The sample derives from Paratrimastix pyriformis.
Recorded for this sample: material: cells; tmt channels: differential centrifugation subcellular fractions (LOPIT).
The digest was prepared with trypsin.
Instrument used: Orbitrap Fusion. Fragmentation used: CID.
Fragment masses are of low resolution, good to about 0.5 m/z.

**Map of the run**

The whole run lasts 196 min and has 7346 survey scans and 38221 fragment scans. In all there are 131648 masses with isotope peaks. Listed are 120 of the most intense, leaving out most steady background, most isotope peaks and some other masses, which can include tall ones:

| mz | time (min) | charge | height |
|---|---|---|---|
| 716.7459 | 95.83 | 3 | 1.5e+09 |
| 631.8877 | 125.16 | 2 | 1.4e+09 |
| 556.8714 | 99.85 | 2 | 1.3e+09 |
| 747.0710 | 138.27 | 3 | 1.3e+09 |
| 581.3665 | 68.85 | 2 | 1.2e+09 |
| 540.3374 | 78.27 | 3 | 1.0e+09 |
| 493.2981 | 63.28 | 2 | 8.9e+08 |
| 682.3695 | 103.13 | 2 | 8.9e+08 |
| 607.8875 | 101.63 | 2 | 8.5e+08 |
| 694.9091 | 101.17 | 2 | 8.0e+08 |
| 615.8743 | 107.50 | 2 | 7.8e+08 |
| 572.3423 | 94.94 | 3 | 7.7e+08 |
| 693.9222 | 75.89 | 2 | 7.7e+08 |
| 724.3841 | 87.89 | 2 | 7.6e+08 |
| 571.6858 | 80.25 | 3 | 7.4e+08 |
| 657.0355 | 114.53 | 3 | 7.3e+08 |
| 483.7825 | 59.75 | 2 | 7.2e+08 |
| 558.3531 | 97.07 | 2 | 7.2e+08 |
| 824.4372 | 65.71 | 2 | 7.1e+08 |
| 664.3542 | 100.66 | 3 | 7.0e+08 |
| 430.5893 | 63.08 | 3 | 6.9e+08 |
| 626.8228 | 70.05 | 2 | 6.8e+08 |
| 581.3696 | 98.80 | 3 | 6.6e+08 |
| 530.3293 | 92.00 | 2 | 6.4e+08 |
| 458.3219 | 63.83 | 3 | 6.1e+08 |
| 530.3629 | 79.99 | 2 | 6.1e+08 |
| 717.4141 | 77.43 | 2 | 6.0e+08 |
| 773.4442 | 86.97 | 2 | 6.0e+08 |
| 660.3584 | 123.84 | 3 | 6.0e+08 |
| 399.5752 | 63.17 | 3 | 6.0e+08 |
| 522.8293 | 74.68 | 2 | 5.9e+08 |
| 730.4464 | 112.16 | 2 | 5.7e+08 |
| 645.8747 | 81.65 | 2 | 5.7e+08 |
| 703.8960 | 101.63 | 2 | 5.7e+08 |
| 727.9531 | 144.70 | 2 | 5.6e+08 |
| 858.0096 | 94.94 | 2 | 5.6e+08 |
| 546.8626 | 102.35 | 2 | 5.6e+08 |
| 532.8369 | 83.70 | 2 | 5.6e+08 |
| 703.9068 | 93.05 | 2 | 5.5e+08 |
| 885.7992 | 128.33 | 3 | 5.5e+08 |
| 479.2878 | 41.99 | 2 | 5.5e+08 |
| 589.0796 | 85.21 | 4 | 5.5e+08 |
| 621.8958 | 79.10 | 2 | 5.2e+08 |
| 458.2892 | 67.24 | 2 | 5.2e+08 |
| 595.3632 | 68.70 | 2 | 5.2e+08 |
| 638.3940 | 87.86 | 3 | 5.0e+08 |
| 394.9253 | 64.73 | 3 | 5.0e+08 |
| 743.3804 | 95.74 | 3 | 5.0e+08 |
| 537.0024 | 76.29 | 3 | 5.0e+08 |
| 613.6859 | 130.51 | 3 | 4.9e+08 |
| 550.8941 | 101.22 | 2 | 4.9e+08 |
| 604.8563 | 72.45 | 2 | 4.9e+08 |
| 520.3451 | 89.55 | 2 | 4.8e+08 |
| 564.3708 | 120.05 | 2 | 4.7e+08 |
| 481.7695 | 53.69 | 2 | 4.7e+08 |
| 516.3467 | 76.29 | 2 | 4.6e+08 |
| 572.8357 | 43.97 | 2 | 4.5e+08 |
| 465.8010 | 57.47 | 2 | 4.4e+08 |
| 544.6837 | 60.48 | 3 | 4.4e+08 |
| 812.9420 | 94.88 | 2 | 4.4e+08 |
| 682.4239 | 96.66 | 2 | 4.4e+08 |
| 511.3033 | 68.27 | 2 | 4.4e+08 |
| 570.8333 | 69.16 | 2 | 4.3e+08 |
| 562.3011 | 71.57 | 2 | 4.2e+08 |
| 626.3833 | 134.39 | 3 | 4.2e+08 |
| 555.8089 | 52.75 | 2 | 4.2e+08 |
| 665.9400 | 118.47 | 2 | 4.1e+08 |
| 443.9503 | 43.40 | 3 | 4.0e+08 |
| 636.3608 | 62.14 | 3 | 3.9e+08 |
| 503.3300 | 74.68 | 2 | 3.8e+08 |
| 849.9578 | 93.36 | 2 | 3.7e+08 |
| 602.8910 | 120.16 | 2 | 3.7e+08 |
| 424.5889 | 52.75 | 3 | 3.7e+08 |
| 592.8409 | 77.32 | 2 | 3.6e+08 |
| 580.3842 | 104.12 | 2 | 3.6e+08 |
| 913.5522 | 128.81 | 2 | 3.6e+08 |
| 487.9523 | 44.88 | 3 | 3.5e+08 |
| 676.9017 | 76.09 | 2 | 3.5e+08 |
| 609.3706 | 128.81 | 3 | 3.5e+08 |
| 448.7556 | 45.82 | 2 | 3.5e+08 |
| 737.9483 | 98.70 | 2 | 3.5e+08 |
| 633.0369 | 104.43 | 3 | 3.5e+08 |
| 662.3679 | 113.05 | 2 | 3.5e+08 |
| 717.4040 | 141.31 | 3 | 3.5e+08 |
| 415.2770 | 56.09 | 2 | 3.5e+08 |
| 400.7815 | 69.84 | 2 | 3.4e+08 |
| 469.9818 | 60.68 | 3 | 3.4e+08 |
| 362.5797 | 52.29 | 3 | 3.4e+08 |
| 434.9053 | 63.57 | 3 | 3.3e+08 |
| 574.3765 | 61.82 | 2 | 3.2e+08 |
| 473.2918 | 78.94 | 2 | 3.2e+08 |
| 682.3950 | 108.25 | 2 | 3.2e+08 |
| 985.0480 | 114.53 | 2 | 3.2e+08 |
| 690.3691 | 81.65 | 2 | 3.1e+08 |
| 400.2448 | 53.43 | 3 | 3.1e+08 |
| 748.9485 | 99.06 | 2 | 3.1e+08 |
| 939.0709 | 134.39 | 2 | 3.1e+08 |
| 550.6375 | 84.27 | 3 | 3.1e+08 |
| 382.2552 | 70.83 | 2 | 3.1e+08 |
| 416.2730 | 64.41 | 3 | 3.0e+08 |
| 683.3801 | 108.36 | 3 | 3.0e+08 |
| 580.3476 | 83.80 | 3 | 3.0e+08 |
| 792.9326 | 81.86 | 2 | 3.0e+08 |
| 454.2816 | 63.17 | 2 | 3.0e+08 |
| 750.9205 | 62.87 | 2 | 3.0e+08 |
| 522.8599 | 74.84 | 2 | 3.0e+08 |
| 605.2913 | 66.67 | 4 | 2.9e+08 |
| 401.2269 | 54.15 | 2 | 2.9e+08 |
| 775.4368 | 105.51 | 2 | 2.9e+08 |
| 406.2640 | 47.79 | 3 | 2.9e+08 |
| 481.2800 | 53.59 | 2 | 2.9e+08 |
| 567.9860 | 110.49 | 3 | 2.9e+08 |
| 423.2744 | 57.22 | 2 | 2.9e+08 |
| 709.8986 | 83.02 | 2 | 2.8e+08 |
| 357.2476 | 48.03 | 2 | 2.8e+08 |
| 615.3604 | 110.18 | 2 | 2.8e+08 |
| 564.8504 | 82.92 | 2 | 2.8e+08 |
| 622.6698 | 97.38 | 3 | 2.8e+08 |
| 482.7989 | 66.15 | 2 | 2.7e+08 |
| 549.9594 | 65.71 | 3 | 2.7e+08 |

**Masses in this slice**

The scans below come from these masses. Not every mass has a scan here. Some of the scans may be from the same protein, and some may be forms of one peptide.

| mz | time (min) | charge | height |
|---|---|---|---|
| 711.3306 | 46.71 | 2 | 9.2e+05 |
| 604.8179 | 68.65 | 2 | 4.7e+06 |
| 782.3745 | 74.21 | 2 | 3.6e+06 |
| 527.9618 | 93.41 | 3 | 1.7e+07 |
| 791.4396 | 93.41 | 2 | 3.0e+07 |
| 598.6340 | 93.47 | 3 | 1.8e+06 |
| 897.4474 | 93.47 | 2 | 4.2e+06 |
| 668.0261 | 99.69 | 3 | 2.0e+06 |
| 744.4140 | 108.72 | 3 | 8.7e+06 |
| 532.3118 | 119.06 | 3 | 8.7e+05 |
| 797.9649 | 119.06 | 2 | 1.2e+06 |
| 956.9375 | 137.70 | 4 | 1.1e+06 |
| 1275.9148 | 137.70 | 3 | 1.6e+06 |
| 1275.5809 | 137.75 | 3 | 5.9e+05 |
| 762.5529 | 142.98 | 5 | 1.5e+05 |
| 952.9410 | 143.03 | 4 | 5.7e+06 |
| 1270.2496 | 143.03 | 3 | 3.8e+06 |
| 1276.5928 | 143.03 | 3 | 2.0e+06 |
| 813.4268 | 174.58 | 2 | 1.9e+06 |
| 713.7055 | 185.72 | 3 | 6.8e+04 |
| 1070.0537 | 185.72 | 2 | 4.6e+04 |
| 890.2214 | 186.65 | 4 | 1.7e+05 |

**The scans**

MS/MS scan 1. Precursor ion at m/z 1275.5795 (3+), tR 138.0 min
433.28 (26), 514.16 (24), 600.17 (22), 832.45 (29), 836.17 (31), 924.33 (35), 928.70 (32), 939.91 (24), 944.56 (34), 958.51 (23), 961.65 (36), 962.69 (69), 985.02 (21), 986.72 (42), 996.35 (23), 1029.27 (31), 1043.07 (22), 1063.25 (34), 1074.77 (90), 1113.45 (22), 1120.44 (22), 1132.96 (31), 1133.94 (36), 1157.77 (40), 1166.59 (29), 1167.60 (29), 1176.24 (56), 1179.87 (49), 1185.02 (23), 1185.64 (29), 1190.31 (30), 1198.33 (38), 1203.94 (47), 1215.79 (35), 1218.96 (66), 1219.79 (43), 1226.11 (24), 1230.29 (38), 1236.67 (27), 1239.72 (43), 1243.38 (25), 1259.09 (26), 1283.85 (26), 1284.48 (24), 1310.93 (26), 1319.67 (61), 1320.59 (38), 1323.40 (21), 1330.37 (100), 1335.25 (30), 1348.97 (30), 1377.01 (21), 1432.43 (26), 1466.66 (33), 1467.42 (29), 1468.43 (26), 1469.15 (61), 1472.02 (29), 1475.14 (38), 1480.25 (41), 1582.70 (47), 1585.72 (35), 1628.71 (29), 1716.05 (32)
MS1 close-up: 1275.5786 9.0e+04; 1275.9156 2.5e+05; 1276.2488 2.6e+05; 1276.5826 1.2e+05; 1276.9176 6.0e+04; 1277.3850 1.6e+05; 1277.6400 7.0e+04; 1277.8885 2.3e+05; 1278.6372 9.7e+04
ID: [+229.1629]-ETM[+15.9949]QC[+57.0215]TGLDWC[+57.0215]YTGGDC[+57.0215]AGSAAIIEAVNDGK[+229.1629]
Estimated probability: 0.90
From: dihydropyrimidine dehydrogenase (NADP(+)) (PAPYR_2780, A0ABQ8UP25)
Fragment assignments: y23²⁺ (1330.37), y8 (1074.77), b22²⁺ (1319.67), b18²⁺ (1176.24), y21²⁺ (1179.87), b20-H2O²⁺ (1239.72), y7 (961.65), b18-H2O²⁺ (1167.60), b8 (1166.59), y6 (832.45), b21²⁺ (1283.85), y2 (433.28), b24²⁺ (1432.43), b6 (996.35), y18-H2O²⁺ (958.51)

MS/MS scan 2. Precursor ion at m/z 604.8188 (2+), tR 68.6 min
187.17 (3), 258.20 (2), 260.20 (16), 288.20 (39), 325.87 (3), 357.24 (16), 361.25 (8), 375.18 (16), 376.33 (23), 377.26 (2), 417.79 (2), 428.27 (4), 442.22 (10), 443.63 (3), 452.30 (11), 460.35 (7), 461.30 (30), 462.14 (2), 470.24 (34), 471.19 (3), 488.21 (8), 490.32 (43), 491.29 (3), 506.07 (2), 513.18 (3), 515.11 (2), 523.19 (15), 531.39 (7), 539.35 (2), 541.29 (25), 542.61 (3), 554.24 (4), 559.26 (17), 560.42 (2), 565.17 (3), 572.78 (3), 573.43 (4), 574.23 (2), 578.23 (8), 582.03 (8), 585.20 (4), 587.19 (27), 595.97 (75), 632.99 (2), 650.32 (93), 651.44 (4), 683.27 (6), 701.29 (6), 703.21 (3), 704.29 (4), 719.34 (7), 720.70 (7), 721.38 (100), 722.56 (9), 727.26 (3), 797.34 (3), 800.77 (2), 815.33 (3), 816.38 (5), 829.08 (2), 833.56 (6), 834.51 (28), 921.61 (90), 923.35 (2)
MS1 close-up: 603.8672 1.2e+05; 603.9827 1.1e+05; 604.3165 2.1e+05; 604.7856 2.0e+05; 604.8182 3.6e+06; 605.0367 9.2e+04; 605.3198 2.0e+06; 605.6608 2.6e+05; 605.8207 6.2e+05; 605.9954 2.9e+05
ID: TWSIAC[+57.0215]NK[+229.1629]
Estimated probability: 0.99
From: dihydropyrimidine dehydrogenase (NADP(+)) (PAPYR_2780, A0ABQ8UP25)
Fragment assignments: y4 (721.38), y3 (650.32), y6 (921.61), parent-H2O²⁺ (595.97), y2 (490.32), b2 (288.20), b4-H2O (470.24), y6²⁺ (461.30), y5 (834.51), b5-H2O (541.29), y1 (376.33), b5 (559.26), a2 (260.20), b3 (375.18), b3-H2O (357.24), y6-H2O²⁺ (452.30), y4 13C (722.56), y4²⁺ (361.25), b4 (488.21), b6 (719.34), b6-H2O (701.29), b7-NH3 (816.38), y3 13C (651.44), y2 13C (491.29), b7-H2O (815.33), b4-H2O 13C (471.19), y5²⁺ (417.79), b5 13C (560.42), y1 13C (377.26)

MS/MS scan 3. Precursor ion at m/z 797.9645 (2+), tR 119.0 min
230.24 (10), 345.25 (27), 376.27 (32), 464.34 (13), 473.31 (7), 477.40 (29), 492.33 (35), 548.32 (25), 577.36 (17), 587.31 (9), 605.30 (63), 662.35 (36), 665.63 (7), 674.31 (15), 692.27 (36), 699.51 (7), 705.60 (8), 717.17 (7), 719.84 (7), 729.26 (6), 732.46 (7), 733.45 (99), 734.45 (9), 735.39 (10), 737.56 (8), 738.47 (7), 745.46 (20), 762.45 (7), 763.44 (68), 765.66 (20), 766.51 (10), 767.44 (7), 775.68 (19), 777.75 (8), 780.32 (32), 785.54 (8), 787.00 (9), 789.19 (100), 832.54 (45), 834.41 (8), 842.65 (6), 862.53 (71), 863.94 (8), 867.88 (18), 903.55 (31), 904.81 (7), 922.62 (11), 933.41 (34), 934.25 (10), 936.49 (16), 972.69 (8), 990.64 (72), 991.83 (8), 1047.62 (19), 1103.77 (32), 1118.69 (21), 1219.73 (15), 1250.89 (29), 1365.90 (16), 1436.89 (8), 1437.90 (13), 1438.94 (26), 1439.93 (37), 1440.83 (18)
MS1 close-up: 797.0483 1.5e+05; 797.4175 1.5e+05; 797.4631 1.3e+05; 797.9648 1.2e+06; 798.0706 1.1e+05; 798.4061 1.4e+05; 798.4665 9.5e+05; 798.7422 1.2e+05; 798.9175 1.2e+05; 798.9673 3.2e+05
ID: [+229.1629]-DFLSAVANATK[+229.1629]
Estimated probability: 0.99
From: dihydropyrimidine dehydrogenase (NADP(+)) (PAPYR_2780, A0ABQ8UP25)
Fragment assignments: parent-H2O²⁺ (789.19), y5 (733.45), y8 (990.64), b6 (862.53), b5 (763.44), b3 (605.30), y6 (832.54), b4 (692.27), y4 (662.35), b2 (492.33), b7 (933.41), y9 (1103.77), y1 (376.27), y7 (903.55), y10 (1250.89), y2 (477.40), b1 (345.25), y3 (548.32), b9 (1118.69), b5-H2O (745.46), b8 (1047.62), a3 (577.36), b10 (1219.73), b4-H2O (674.31), a2 (464.34), b7 13C (934.25), y5 13C (734.45), b3-H2O (587.31), y8-H2O (972.69), y8 13C (991.83)

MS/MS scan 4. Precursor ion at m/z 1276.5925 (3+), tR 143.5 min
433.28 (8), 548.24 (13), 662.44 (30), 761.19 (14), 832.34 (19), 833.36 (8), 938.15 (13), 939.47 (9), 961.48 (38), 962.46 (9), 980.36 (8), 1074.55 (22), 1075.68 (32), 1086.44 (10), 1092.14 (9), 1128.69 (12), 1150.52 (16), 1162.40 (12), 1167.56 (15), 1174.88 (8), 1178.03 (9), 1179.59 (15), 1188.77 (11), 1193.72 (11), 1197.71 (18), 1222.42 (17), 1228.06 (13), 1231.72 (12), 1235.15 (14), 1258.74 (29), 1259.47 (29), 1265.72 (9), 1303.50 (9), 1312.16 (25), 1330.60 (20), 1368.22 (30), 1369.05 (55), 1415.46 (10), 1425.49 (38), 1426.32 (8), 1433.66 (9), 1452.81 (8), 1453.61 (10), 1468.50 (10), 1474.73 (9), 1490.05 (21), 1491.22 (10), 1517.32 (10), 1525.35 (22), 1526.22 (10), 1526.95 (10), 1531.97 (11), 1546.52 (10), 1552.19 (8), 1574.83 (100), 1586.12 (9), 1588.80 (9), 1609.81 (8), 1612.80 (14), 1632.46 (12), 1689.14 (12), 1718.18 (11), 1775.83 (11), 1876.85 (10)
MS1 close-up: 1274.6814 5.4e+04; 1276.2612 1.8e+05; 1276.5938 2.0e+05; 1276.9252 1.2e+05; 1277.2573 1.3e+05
ID: [+229.1629]-ETM[+15.9949]QC[+57.0215]TGLDWC[+57.0215]YTGGDC[+57.0215]AGSAAIIEAVNDGK[+229.1629] isolated at M+3
Estimated probability: 0.55
Could also be: [+229.1629]-ETMQC[+57.0215]TGLDW[+15.9949]C[+57.0215]YTGGDC[+57.0215]AGSAAIIEAVNDGK[+229.1629] isolated at M+3 [0.25]; [+229.1629]-ETM[+15.9949]Q[+0.9840]C[+57.0215]TGLDWC[+57.0215]YTGGDC[+57.0215]AGSAAIIEAVNDGK[+229.1629] isolated at M+2 [0.10]
From: dihydropyrimidine dehydrogenase (NADP(+)) (PAPYR_2780, A0ABQ8UP25)
Fragment assignments under the best match: y7 (961.48), y4 (662.44), y10 (1258.74), y8 (1074.55), y23²⁺ (1330.60), y6 (832.34), b18-H2O²⁺ (1167.56), y21²⁺ (1179.59), y3 (548.24), y25²⁺ (1415.46), y17 (1876.85), y17²⁺ (939.47), y7 13C (962.46), y6 13C (833.36), y2 (433.28)

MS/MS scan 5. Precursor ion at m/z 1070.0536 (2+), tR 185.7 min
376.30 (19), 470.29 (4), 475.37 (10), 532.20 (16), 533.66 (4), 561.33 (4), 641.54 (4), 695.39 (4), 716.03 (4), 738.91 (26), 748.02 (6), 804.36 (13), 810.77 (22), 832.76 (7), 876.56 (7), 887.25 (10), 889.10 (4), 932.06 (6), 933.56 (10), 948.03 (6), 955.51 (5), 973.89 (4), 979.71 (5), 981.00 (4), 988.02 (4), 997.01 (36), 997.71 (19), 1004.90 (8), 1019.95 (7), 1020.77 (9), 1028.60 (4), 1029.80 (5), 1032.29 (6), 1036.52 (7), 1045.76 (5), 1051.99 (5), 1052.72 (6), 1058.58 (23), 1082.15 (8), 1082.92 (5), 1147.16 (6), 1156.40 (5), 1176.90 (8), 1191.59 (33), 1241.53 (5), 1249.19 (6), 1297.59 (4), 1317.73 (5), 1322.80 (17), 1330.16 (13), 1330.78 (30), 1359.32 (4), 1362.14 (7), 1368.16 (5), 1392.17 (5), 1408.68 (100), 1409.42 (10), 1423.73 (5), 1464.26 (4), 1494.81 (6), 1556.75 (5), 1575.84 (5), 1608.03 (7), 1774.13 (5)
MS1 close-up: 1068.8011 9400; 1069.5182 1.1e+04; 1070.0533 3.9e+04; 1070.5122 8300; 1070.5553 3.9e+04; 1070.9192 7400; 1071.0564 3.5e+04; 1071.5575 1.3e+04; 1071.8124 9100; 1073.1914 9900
ID: [+229.1629]-WIEC[+57.0215]DYIITALGSQIGA
Estimated probability: 0.90
From: dihydropyrimidine dehydrogenase (NADP(+)) (PAPYR_2780, A0ABQ8UP25)
Fragment assignments: b7-H2O (1191.59), b8 (1322.80), y6 (532.20), b5 (933.56), y5 (475.37), b11 (1608.03), b10 (1494.81), b9 (1423.73)

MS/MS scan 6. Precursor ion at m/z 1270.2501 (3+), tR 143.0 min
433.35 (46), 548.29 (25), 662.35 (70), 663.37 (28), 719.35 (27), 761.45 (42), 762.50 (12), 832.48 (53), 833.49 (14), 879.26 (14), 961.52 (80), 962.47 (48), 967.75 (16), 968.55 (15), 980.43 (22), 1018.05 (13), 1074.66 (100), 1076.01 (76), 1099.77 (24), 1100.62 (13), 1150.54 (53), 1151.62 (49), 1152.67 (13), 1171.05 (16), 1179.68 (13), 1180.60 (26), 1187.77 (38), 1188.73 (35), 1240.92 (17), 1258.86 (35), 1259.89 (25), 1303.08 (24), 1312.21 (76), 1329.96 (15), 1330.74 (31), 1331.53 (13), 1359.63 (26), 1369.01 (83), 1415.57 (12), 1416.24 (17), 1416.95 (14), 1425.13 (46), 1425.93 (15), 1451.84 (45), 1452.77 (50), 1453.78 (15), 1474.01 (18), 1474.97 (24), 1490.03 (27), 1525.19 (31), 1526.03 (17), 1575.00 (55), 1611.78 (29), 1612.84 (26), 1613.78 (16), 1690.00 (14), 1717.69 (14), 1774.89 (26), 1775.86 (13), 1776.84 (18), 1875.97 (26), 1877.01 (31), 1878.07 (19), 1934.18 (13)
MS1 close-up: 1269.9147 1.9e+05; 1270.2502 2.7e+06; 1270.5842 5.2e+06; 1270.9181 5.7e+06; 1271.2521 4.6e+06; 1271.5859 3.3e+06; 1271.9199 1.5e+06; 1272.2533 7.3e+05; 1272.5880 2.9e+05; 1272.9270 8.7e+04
Relative to scan 1, this peptide measures about 15.99 Da lighter. Shared peaks include that scan's y2, y6, y7, y8 and y21²⁺. Shifted by that mass: that scan's b6 to 980.43, b8 to 1150.54.
ID: [+229.1629]-ETMQC[+57.0215]TGLDWC[+57.0215]YTGGDC[+57.0215]AGSAAIIEAVNDGK[+229.1629]
Estimated probability: 0.99
From: dihydropyrimidine dehydrogenase (NADP(+)) (PAPYR_2780, A0ABQ8UP25)
Fragment assignments: y8 (1074.66), y7 (961.52), y4 (662.35), y6 (832.48), b8 (1150.54), b10 13C (1452.77), y7 13C (962.47), y2 (433.35), b10 (1451.84), y5 (761.45), y9 (1187.77), y10 (1258.86), y9 13C (1188.73), b11 (1611.78), y4 13C (663.37), b4 (719.35), b12 (1774.89), b11 13C (1612.84), b13 (1875.97), y10 13C (1259.89), y3 (548.29), y20²⁺ (1099.77), b6 (980.43), y18²⁺ (967.75), y23²⁺ or y11 (1329.96), y12 (1416.95), y6 13C (833.49), b12 13C (1775.86), y19²⁺ (1018.05), y21²⁺ (1179.68), y5 13C (762.50), y25²⁺ or b24-H2O²⁺ (1415.57)

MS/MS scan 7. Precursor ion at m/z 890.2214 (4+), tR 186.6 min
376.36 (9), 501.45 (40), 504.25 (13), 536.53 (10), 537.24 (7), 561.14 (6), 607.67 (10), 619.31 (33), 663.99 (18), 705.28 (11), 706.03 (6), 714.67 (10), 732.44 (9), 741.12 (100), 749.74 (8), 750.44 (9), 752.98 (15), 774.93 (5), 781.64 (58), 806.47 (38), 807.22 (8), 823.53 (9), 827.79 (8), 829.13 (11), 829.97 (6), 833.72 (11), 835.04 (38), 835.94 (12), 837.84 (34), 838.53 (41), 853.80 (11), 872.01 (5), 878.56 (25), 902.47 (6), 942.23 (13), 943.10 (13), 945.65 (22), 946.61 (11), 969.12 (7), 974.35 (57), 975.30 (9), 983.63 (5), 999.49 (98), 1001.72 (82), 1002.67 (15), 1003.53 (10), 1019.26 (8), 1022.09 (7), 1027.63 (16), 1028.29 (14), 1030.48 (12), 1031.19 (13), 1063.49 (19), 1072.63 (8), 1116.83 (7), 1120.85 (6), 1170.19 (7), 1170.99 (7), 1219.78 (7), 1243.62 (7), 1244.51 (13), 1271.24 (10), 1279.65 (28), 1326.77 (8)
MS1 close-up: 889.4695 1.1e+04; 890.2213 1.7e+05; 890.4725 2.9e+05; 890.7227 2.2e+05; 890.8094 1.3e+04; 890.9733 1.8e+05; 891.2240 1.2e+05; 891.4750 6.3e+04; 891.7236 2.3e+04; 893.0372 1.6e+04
ID: [+229.1629]-W[+3.9949]IEC[+57.0215]DYIITALGSQIGADVFAPATIDQK[+229.1629]
Estimated probability: 0.80
From: dihydropyrimidine dehydrogenase (NADP(+)) (PAPYR_2780, A0ABQ8UP25), if the peptide is right
Fragment assignments: b15²⁺ (999.49), y7 (1001.72), y13²⁺ (781.64), y17²⁺ (974.35), y7²⁺ (501.45), b12²⁺ (835.04), b11²⁺ (806.47), y14²⁺ (837.84), y3 (619.31), b13²⁺ (878.56), y16²⁺ (945.65), b17²⁺ (1063.49), b8²⁺ (663.99), b16²⁺ (1027.63), y7 13C (1002.67), y12²⁺ (752.98), y2 (504.25), b14²⁺ (942.23), y18²⁺ (1030.48), y14-H2O²⁺ (829.13), y4 (732.44), y1 (376.36), y8 (1072.63), b8 (1326.77), y9 (1219.78), b20²⁺ (1243.62), b19²⁺ (1170.19), y20²⁺ (1116.83), y15²⁺ (902.47), b18²⁺ (1120.85), y7-H2O (983.63)

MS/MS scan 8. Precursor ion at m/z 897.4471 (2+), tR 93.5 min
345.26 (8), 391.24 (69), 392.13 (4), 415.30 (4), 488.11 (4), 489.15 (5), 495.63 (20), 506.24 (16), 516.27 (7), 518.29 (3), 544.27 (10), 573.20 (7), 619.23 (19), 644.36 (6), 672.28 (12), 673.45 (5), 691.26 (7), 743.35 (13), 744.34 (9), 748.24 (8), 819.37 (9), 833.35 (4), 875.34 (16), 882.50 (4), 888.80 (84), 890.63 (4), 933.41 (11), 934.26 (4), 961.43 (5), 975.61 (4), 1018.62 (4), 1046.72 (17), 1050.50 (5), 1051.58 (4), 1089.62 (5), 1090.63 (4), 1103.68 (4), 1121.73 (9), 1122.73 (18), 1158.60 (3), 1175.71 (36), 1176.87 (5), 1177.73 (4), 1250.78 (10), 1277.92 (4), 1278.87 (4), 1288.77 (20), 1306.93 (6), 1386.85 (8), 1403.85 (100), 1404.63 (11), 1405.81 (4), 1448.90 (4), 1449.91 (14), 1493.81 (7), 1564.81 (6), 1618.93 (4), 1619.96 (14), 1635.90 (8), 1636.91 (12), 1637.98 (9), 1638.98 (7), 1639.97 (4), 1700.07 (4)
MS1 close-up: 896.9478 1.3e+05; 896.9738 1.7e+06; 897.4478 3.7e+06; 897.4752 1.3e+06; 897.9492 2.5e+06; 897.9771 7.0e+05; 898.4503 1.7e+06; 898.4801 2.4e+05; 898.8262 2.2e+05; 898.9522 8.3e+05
ID: [+229.1629]-ANEFQNIELN[+0.9840]SER
Estimated probability: 0.99
From: dihydropyrimidine dehydrogenase (NADP(+)) (PAPYR_2780, A0ABQ8UP25)
Fragment assignments: b10 (1403.85), parent-H2O²⁺ (888.80), y3 (391.24), b8 (1175.71), b9 (1288.77), y5 (619.23), b7 (1046.72), y4 (506.24), b12 (1619.96), b6 (933.41), b3 (544.27), y10 (1250.78), b5 (819.37), b10-NH3 (1386.85), y6 (748.24), a3 (516.27), y12 (1493.81), b4 (691.26), y4-NH3 (489.15), b8 13C (1176.87), b6 13C (934.26), y3 13C (392.13), y9 (1103.68), a7 (1018.62), y8 (975.61), b2 (415.30), b8-NH3 (1158.60)

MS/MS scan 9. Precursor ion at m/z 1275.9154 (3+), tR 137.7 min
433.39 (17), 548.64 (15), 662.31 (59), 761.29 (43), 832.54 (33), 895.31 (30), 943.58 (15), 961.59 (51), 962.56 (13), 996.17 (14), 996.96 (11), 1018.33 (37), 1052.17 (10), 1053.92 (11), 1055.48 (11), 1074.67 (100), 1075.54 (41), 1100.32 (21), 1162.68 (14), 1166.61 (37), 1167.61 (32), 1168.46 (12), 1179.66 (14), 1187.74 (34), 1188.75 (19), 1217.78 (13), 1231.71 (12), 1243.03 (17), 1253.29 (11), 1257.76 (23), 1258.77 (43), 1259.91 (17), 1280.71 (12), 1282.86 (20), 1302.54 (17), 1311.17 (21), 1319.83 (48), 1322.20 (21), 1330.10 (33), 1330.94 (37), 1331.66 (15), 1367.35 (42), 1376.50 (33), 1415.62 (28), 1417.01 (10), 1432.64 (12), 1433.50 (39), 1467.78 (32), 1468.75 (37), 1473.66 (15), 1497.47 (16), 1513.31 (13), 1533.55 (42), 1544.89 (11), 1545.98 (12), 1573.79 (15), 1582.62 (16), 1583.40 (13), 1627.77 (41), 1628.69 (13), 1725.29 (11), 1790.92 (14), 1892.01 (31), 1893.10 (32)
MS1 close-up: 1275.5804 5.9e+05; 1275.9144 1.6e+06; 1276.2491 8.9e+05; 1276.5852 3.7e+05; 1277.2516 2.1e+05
ID: [+229.1629]-ETM[+15.9949]QC[+57.0215]TGLDWC[+57.0215]YTGGDC[+57.0215]AGSAAIIEAVNDGK[+229.1629] isolated at M+1
Estimated probability: 0.80
From: dihydropyrimidine dehydrogenase (NADP(+)) (PAPYR_2780, A0ABQ8UP25), if the peptide is right
Fragment assignments: y8 (1074.67), y4 (662.31), y7 (961.59), b22²⁺ (1319.83), y10 (1258.77), b23-H2O²⁺ (1367.35), y8 13C (1075.54), b11 (1627.77), b8 (1166.61), b10 13C (1468.75), y19²⁺ (1018.33), y9 (1187.74), y23²⁺ (1330.10), b23²⁺ (1376.50), y6 (832.54), b10 (1467.78), b8 13C (1167.61), b5 (895.31), y25²⁺ (1415.62), y9 13C (1188.75), y10 13C (1259.91), y2 (433.39), b25²⁺ (1497.47), b27²⁺ (1582.62), y7-H2O (943.58), b12 (1790.92), y21²⁺ (1179.66), y7 13C (962.56), b11 13C (1628.69), y27²⁺ (1545.98), b24²⁺ (1432.64), y14 (1544.89), b16-H2O²⁺ (1052.17)

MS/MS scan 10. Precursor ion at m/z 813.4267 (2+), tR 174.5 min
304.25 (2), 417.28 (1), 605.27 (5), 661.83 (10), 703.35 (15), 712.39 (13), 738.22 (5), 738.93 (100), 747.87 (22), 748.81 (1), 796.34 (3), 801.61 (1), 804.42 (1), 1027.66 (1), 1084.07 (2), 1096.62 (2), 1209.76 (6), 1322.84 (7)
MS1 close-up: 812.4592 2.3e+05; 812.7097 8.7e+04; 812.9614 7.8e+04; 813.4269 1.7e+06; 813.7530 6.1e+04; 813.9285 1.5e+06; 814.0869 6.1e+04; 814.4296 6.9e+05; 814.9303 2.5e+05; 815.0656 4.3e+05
ID: [+229.1629]-WIEC[+57.0215]DYIITAL
Estimated probability: 0.90
From: dihydropyrimidine dehydrogenase (NADP(+)) (PAPYR_2780, A0ABQ8UP25)
Fragment assignments: b8 (1322.84), b7 (1209.76), b6 (1096.62), y3 (304.25), y4 (417.28)

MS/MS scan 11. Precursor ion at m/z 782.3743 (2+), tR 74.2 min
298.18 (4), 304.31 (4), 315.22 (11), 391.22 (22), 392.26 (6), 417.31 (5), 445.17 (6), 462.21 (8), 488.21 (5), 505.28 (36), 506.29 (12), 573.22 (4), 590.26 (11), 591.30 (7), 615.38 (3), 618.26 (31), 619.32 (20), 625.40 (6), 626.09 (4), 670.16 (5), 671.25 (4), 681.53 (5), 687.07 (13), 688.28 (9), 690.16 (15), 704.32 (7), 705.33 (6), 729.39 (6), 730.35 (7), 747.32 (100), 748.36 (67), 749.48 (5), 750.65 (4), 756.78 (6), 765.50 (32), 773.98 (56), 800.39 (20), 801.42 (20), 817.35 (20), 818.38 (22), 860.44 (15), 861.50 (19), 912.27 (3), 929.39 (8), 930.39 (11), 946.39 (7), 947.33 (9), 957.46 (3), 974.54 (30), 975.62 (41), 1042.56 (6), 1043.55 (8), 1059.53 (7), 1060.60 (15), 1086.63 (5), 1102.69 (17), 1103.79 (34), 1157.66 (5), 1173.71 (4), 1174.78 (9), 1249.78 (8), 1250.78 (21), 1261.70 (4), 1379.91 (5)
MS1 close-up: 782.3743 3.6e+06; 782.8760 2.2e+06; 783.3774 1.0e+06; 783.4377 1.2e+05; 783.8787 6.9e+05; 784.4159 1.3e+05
ID: ANEFQNIELNSER
Estimated probability: 0.99
From: dihydropyrimidine dehydrogenase (NADP(+)) (PAPYR_2780, A0ABQ8UP25)
Fragment assignments: y6 (747.32), y4 (505.28), y5 (618.26), y8 (974.54), y3 (391.22), b7-NH3 (800.39), b7 (817.35), y9 (1102.69), y7 (860.44), y11²⁺ (690.16), y4 13C (506.29), b5 (590.26), b3 (315.22), y10 (1249.78), b4 (462.21), b8-NH3 (929.39), y6-NH3 (730.35), b6 (704.32), b8 (946.39), b9 (1059.53), b9-NH3 (1042.56), y6-H2O (729.39), y10²⁺ (625.40), b4-NH3 (445.17), y3 13C (392.26), y4-NH3 (488.21), b5-NH3 (573.22), y2 (304.31), b3-NH3 (298.18), y8-NH3 (957.46)

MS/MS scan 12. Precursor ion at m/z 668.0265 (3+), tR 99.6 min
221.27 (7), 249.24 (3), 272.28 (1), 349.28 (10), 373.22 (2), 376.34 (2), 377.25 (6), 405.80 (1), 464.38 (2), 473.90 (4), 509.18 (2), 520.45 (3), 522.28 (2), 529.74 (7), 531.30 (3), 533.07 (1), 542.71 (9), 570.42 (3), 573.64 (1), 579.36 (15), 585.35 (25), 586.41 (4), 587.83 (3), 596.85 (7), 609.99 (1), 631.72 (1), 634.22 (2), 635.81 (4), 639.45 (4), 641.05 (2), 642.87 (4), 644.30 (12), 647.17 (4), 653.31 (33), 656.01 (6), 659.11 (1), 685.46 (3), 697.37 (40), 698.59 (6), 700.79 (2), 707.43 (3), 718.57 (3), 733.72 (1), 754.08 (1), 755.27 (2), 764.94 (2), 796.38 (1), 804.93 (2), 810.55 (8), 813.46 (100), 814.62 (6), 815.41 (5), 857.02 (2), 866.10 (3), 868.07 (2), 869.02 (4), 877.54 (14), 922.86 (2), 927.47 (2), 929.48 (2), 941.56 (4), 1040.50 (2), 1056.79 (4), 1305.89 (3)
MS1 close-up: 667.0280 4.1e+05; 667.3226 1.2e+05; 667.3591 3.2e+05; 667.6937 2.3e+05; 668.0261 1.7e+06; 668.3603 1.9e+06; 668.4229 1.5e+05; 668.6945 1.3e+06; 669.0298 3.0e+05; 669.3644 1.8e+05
ID: TFQPDK[+229.1629]DMLPNLTPR
Estimated probability: 0.99
From: dihydropyrimidine dehydrogenase (NADP(+)) (PAPYR_2780, A0ABQ8UP25)
Fragment assignments: y12²⁺ (813.46), y6 (697.37), b9²⁺ (653.31), y13³⁺ (585.35), y13-H2O³⁺ (579.36), y13²⁺ (877.54), b9-H2O²⁺ (644.30), a3 or y6²⁺ (349.28), y12³⁺ (542.71), y7 (810.55), b8²⁺ (596.85), a2 (221.27), b3 (377.25), y8 (941.56), y9 (1056.79), b6²⁺ (473.90), b8-H2O²⁺ (587.83), y10²⁺ (707.43), b2 (249.24), b9 (1305.89), b7²⁺ (531.30), b13²⁺ (866.10), y3 (373.22), b6-NH3 (929.48)

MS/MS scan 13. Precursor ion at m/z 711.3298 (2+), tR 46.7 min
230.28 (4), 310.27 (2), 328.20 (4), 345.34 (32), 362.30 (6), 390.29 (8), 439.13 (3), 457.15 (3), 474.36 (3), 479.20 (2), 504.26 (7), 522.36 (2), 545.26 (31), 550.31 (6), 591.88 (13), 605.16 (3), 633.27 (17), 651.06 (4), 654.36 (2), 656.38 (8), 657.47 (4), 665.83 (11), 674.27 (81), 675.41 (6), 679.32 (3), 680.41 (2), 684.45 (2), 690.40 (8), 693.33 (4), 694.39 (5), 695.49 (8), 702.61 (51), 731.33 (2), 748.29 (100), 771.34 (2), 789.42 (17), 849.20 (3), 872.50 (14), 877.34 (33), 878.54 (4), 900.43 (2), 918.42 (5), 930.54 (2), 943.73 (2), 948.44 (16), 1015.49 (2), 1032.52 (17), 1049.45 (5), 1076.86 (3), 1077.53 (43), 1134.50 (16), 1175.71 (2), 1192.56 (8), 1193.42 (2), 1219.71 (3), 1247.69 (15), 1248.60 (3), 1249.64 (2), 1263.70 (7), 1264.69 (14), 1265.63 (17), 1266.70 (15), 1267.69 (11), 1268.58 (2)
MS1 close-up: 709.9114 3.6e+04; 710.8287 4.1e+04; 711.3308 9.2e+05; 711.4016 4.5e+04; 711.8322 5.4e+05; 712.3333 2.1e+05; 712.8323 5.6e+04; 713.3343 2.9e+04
ID: [+229.1629]-C[+57.0215]NEDEAEGLR
Estimated probability: 0.99
From: dihydropyrimidine dehydrogenase (NADP(+)) (PAPYR_2780, A0ABQ8UP25)
Fragment assignments: b4 (748.29), y6 (674.27), parent-H2O²⁺ (702.61), b7 (1077.53), b5 (877.34), y3 (345.34), y5 (545.26), b3 (633.27), y7 (789.42), y9 (1032.52), b6 (948.44), b8 (1134.50), b9 (1247.69), b1 (390.29), y6-H2O (656.38), b2 (504.26), a1 (362.30), y6 13C (675.41), a7 (1049.45), y8 (918.42), y3-NH3 (328.20), b9 13C (1248.60), y4 (474.36), b4-NH3 (731.33), y8-H2O (900.43), y7-H2O (771.34), y9-NH3 (1015.49), b6-H2O (930.54)

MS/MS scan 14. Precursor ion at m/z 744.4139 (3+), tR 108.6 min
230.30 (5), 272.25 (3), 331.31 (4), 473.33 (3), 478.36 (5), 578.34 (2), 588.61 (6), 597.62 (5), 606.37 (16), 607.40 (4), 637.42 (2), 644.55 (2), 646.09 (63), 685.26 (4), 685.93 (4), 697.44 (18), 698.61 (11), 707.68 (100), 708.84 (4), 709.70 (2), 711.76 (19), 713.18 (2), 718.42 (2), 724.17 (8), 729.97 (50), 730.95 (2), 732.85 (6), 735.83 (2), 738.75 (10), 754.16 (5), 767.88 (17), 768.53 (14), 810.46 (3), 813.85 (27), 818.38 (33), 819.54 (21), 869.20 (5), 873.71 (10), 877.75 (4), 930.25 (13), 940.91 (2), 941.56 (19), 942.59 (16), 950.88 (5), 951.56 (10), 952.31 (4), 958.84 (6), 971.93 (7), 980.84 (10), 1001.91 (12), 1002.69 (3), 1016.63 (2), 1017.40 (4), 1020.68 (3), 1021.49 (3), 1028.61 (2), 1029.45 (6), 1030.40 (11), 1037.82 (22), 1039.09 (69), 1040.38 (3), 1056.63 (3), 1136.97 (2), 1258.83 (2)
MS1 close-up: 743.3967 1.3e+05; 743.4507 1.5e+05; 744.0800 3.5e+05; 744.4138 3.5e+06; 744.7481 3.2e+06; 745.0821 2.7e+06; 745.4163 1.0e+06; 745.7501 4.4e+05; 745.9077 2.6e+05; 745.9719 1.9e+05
Relative to scan 12, this peptide measures about 229.16 Da heavier. Recurring here: that scan's y6, y7, y8, y9, y10²⁺, y12²⁺ and y13²⁺. Moved by the same mass, divided by the ion's charge: scan 12's b2 to 478.36, b3 to 606.37, b7²⁺ to 646.09, b8²⁺ to 711.76, b9²⁺ to 767.88.
ID: [+229.1629]-TFQPDK[+229.1629]DMLPNLTPR
Estimated probability: 0.99
From: dihydropyrimidine dehydrogenase (NADP(+)) (PAPYR_2780, A0ABQ8UP25)
Fragment assignments: y10²⁺ (707.68), b7²⁺ (646.09), b5 (818.38), y12²⁺ (813.85), b5 13C (819.54), y8 (941.56), b8²⁺ (711.76), y6 (697.44), b9²⁺ (767.88), b3 (606.37), b12²⁺ (930.25), b13²⁺ (980.84), parent-H2O³⁺ (738.75), b11²⁺ (873.71), b2 (478.36), b1 (331.31), y13²⁺ (877.75), b3 13C (607.40), y7 (810.46), y9 (1056.63), y2 (272.25), a3 (578.34)

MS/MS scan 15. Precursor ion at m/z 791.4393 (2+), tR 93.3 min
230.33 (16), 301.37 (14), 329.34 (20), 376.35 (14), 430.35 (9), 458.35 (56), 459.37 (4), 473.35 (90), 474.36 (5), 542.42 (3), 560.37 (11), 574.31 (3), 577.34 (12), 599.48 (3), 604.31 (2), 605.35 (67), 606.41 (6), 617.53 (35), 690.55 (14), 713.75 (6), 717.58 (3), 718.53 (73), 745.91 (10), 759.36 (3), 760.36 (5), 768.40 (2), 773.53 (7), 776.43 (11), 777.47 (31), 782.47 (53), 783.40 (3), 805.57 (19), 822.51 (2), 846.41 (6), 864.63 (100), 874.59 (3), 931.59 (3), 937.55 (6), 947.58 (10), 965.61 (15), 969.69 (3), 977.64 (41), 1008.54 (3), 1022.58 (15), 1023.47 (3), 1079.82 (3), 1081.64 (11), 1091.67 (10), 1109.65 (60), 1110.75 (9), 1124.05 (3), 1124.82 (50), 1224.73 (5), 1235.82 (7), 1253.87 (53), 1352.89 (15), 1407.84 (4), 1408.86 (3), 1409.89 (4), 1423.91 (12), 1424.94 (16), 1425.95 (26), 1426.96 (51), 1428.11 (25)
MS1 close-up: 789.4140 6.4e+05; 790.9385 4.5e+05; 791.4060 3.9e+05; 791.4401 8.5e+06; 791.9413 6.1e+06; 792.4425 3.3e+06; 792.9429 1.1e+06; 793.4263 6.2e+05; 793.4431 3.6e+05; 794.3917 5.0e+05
ID: [+229.1629]-VEFISC[+57.0215]GSPK[+229.1629]
Estimated probability: 0.99
From: dihydropyrimidine dehydrogenase (NADP(+)) (PAPYR_2780, A0ABQ8UP25)
Fragment assignments: y6 (864.63), y2 (473.35), b4 (718.53), b3 (605.35), b8 (1109.65), b2 (458.35), parent-H2O²⁺ (782.47), y9 (1253.87), y8 (1124.82), y7 (977.64), y4 (617.53), y5 (777.47), b1 (329.34), b5 (805.57), b7 (1022.58), b6 (965.61), y1 (376.35), a1 (301.37), a4 (690.55), a3 (577.34), a8 (1081.64), y3 (560.37), b8-H2O (1091.67), b6-H2O (947.58), b8 13C (1110.75), a2 (430.35), y9-H2O (1235.82), b3 13C (606.41), a6 (937.55), y2 13C (474.36), b2 13C (459.37), y3-H2O (542.42), y4-H2O (599.48), b7 13C (1023.47)

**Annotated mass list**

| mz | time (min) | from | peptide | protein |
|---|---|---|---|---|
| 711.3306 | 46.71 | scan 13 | [+229.1629]-C[+57.0215]NEDEAEGLR | dihydropyrimidine dehydrogenase (NADP(+)) (A0ABQ8UP25) |
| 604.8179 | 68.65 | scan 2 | TWSIAC[+57.0215]NK[+229.1629] | dihydropyrimidine dehydrogenase (NADP(+)) (A0ABQ8UP25) |
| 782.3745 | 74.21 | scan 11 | ANEFQNIELNSER | dihydropyrimidine dehydrogenase (NADP(+)) (A0ABQ8UP25) |
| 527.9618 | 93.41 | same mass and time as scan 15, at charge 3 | [+229.1629]-VEFISC[+57.0215]GSPK[+229.1629] | dihydropyrimidine dehydrogenase (NADP(+)) (A0ABQ8UP25) |
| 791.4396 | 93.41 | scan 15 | [+229.1629]-VEFISC[+57.0215]GSPK[+229.1629] | dihydropyrimidine dehydrogenase (NADP(+)) (A0ABQ8UP25) |
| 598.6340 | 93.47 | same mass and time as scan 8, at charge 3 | [+229.1629]-ANEFQNIELN[+0.9840]SER | dihydropyrimidine dehydrogenase (NADP(+)) (A0ABQ8UP25) |
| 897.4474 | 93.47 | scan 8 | [+229.1629]-ANEFQNIELN[+0.9840]SER | dihydropyrimidine dehydrogenase (NADP(+)) (A0ABQ8UP25) |
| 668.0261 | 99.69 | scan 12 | TFQPDK[+229.1629]DMLPNLTPR | dihydropyrimidine dehydrogenase (NADP(+)) (A0ABQ8UP25) |
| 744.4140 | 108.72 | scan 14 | [+229.1629]-TFQPDK[+229.1629]DMLPNLTPR | dihydropyrimidine dehydrogenase (NADP(+)) (A0ABQ8UP25) |
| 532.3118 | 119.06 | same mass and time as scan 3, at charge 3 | [+229.1629]-DFLSAVANATK[+229.1629] | dihydropyrimidine dehydrogenase (NADP(+)) (A0ABQ8UP25) |
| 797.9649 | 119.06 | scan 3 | [+229.1629]-DFLSAVANATK[+229.1629] | dihydropyrimidine dehydrogenase (NADP(+)) (A0ABQ8UP25) |
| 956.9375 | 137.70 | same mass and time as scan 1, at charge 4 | [+229.1629]-ETM[+15.9949]QC[+57.0215]TGLDWC[+57.0215]YTGGDC[+57.0215]AGSAAIIEAVNDGK[+229.1629] | dihydropyrimidine dehydrogenase (NADP(+)) (A0ABQ8UP25) |
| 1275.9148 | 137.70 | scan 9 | [+229.1629]-ETM[+15.9949]QC[+57.0215]TGLDWC[+57.0215]YTGGDC[+57.0215]AGSAAIIEAVNDGK[+229.1629] isolated at M+1 (uncertain) | dihydropyrimidine dehydrogenase (NADP(+)) (A0ABQ8UP25), if the peptide is right |
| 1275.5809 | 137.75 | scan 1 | [+229.1629]-ETM[+15.9949]QC[+57.0215]TGLDWC[+57.0215]YTGGDC[+57.0215]AGSAAIIEAVNDGK[+229.1629] | dihydropyrimidine dehydrogenase (NADP(+)) (A0ABQ8UP25) |
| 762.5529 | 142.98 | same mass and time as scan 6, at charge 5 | [+229.1629]-ETMQC[+57.0215]TGLDWC[+57.0215]YTGGDC[+57.0215]AGSAAIIEAVNDGK[+229.1629] | dihydropyrimidine dehydrogenase (NADP(+)) (A0ABQ8UP25) |
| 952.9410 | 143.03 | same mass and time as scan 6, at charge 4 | [+229.1629]-ETMQC[+57.0215]TGLDWC[+57.0215]YTGGDC[+57.0215]AGSAAIIEAVNDGK[+229.1629] | dihydropyrimidine dehydrogenase (NADP(+)) (A0ABQ8UP25) |
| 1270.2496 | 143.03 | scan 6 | [+229.1629]-ETMQC[+57.0215]TGLDWC[+57.0215]YTGGDC[+57.0215]AGSAAIIEAVNDGK[+229.1629] | dihydropyrimidine dehydrogenase (NADP(+)) (A0ABQ8UP25) |
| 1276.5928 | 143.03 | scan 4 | [+229.1629]-ETM[+15.9949]QC[+57.0215]TGLDWC[+57.0215]YTGGDC[+57.0215]AGSAAIIEAVNDGK[+229.1629] isolated at M+3 (modification uncertain) | dihydropyrimidine dehydrogenase (NADP(+)) (A0ABQ8UP25) |
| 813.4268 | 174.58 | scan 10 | [+229.1629]-WIEC[+57.0215]DYIITAL | dihydropyrimidine dehydrogenase (NADP(+)) (A0ABQ8UP25) |
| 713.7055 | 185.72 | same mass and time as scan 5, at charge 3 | [+229.1629]-WIEC[+57.0215]DYIITALGSQIGA | dihydropyrimidine dehydrogenase (NADP(+)) (A0ABQ8UP25) |
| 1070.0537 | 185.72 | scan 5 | [+229.1629]-WIEC[+57.0215]DYIITALGSQIGA | dihydropyrimidine dehydrogenase (NADP(+)) (A0ABQ8UP25) |
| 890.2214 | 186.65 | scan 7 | [+229.1629]-W[+3.9949]IEC[+57.0215]DYIITALGSQIGADVFAPATIDQK[+229.1629] (uncertain) | dihydropyrimidine dehydrogenase (NADP(+)) (A0ABQ8UP25), if the peptide is right |

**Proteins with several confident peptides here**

- Scans 1, 2, 3, 4, 5, 6, 8, 10, 11, 12, 13, 14 and 15: 9 peptides of dihydropyrimidine dehydrogenase (NADP(+)) (PAPYR_2780, A0ABQ8UP25). These scans cover residues 302-312, 366-375, 379-388, 422-438, 450-488, 567-581 and 588-600 of its 1051 residues. Scans 7 and 9 may belong here too.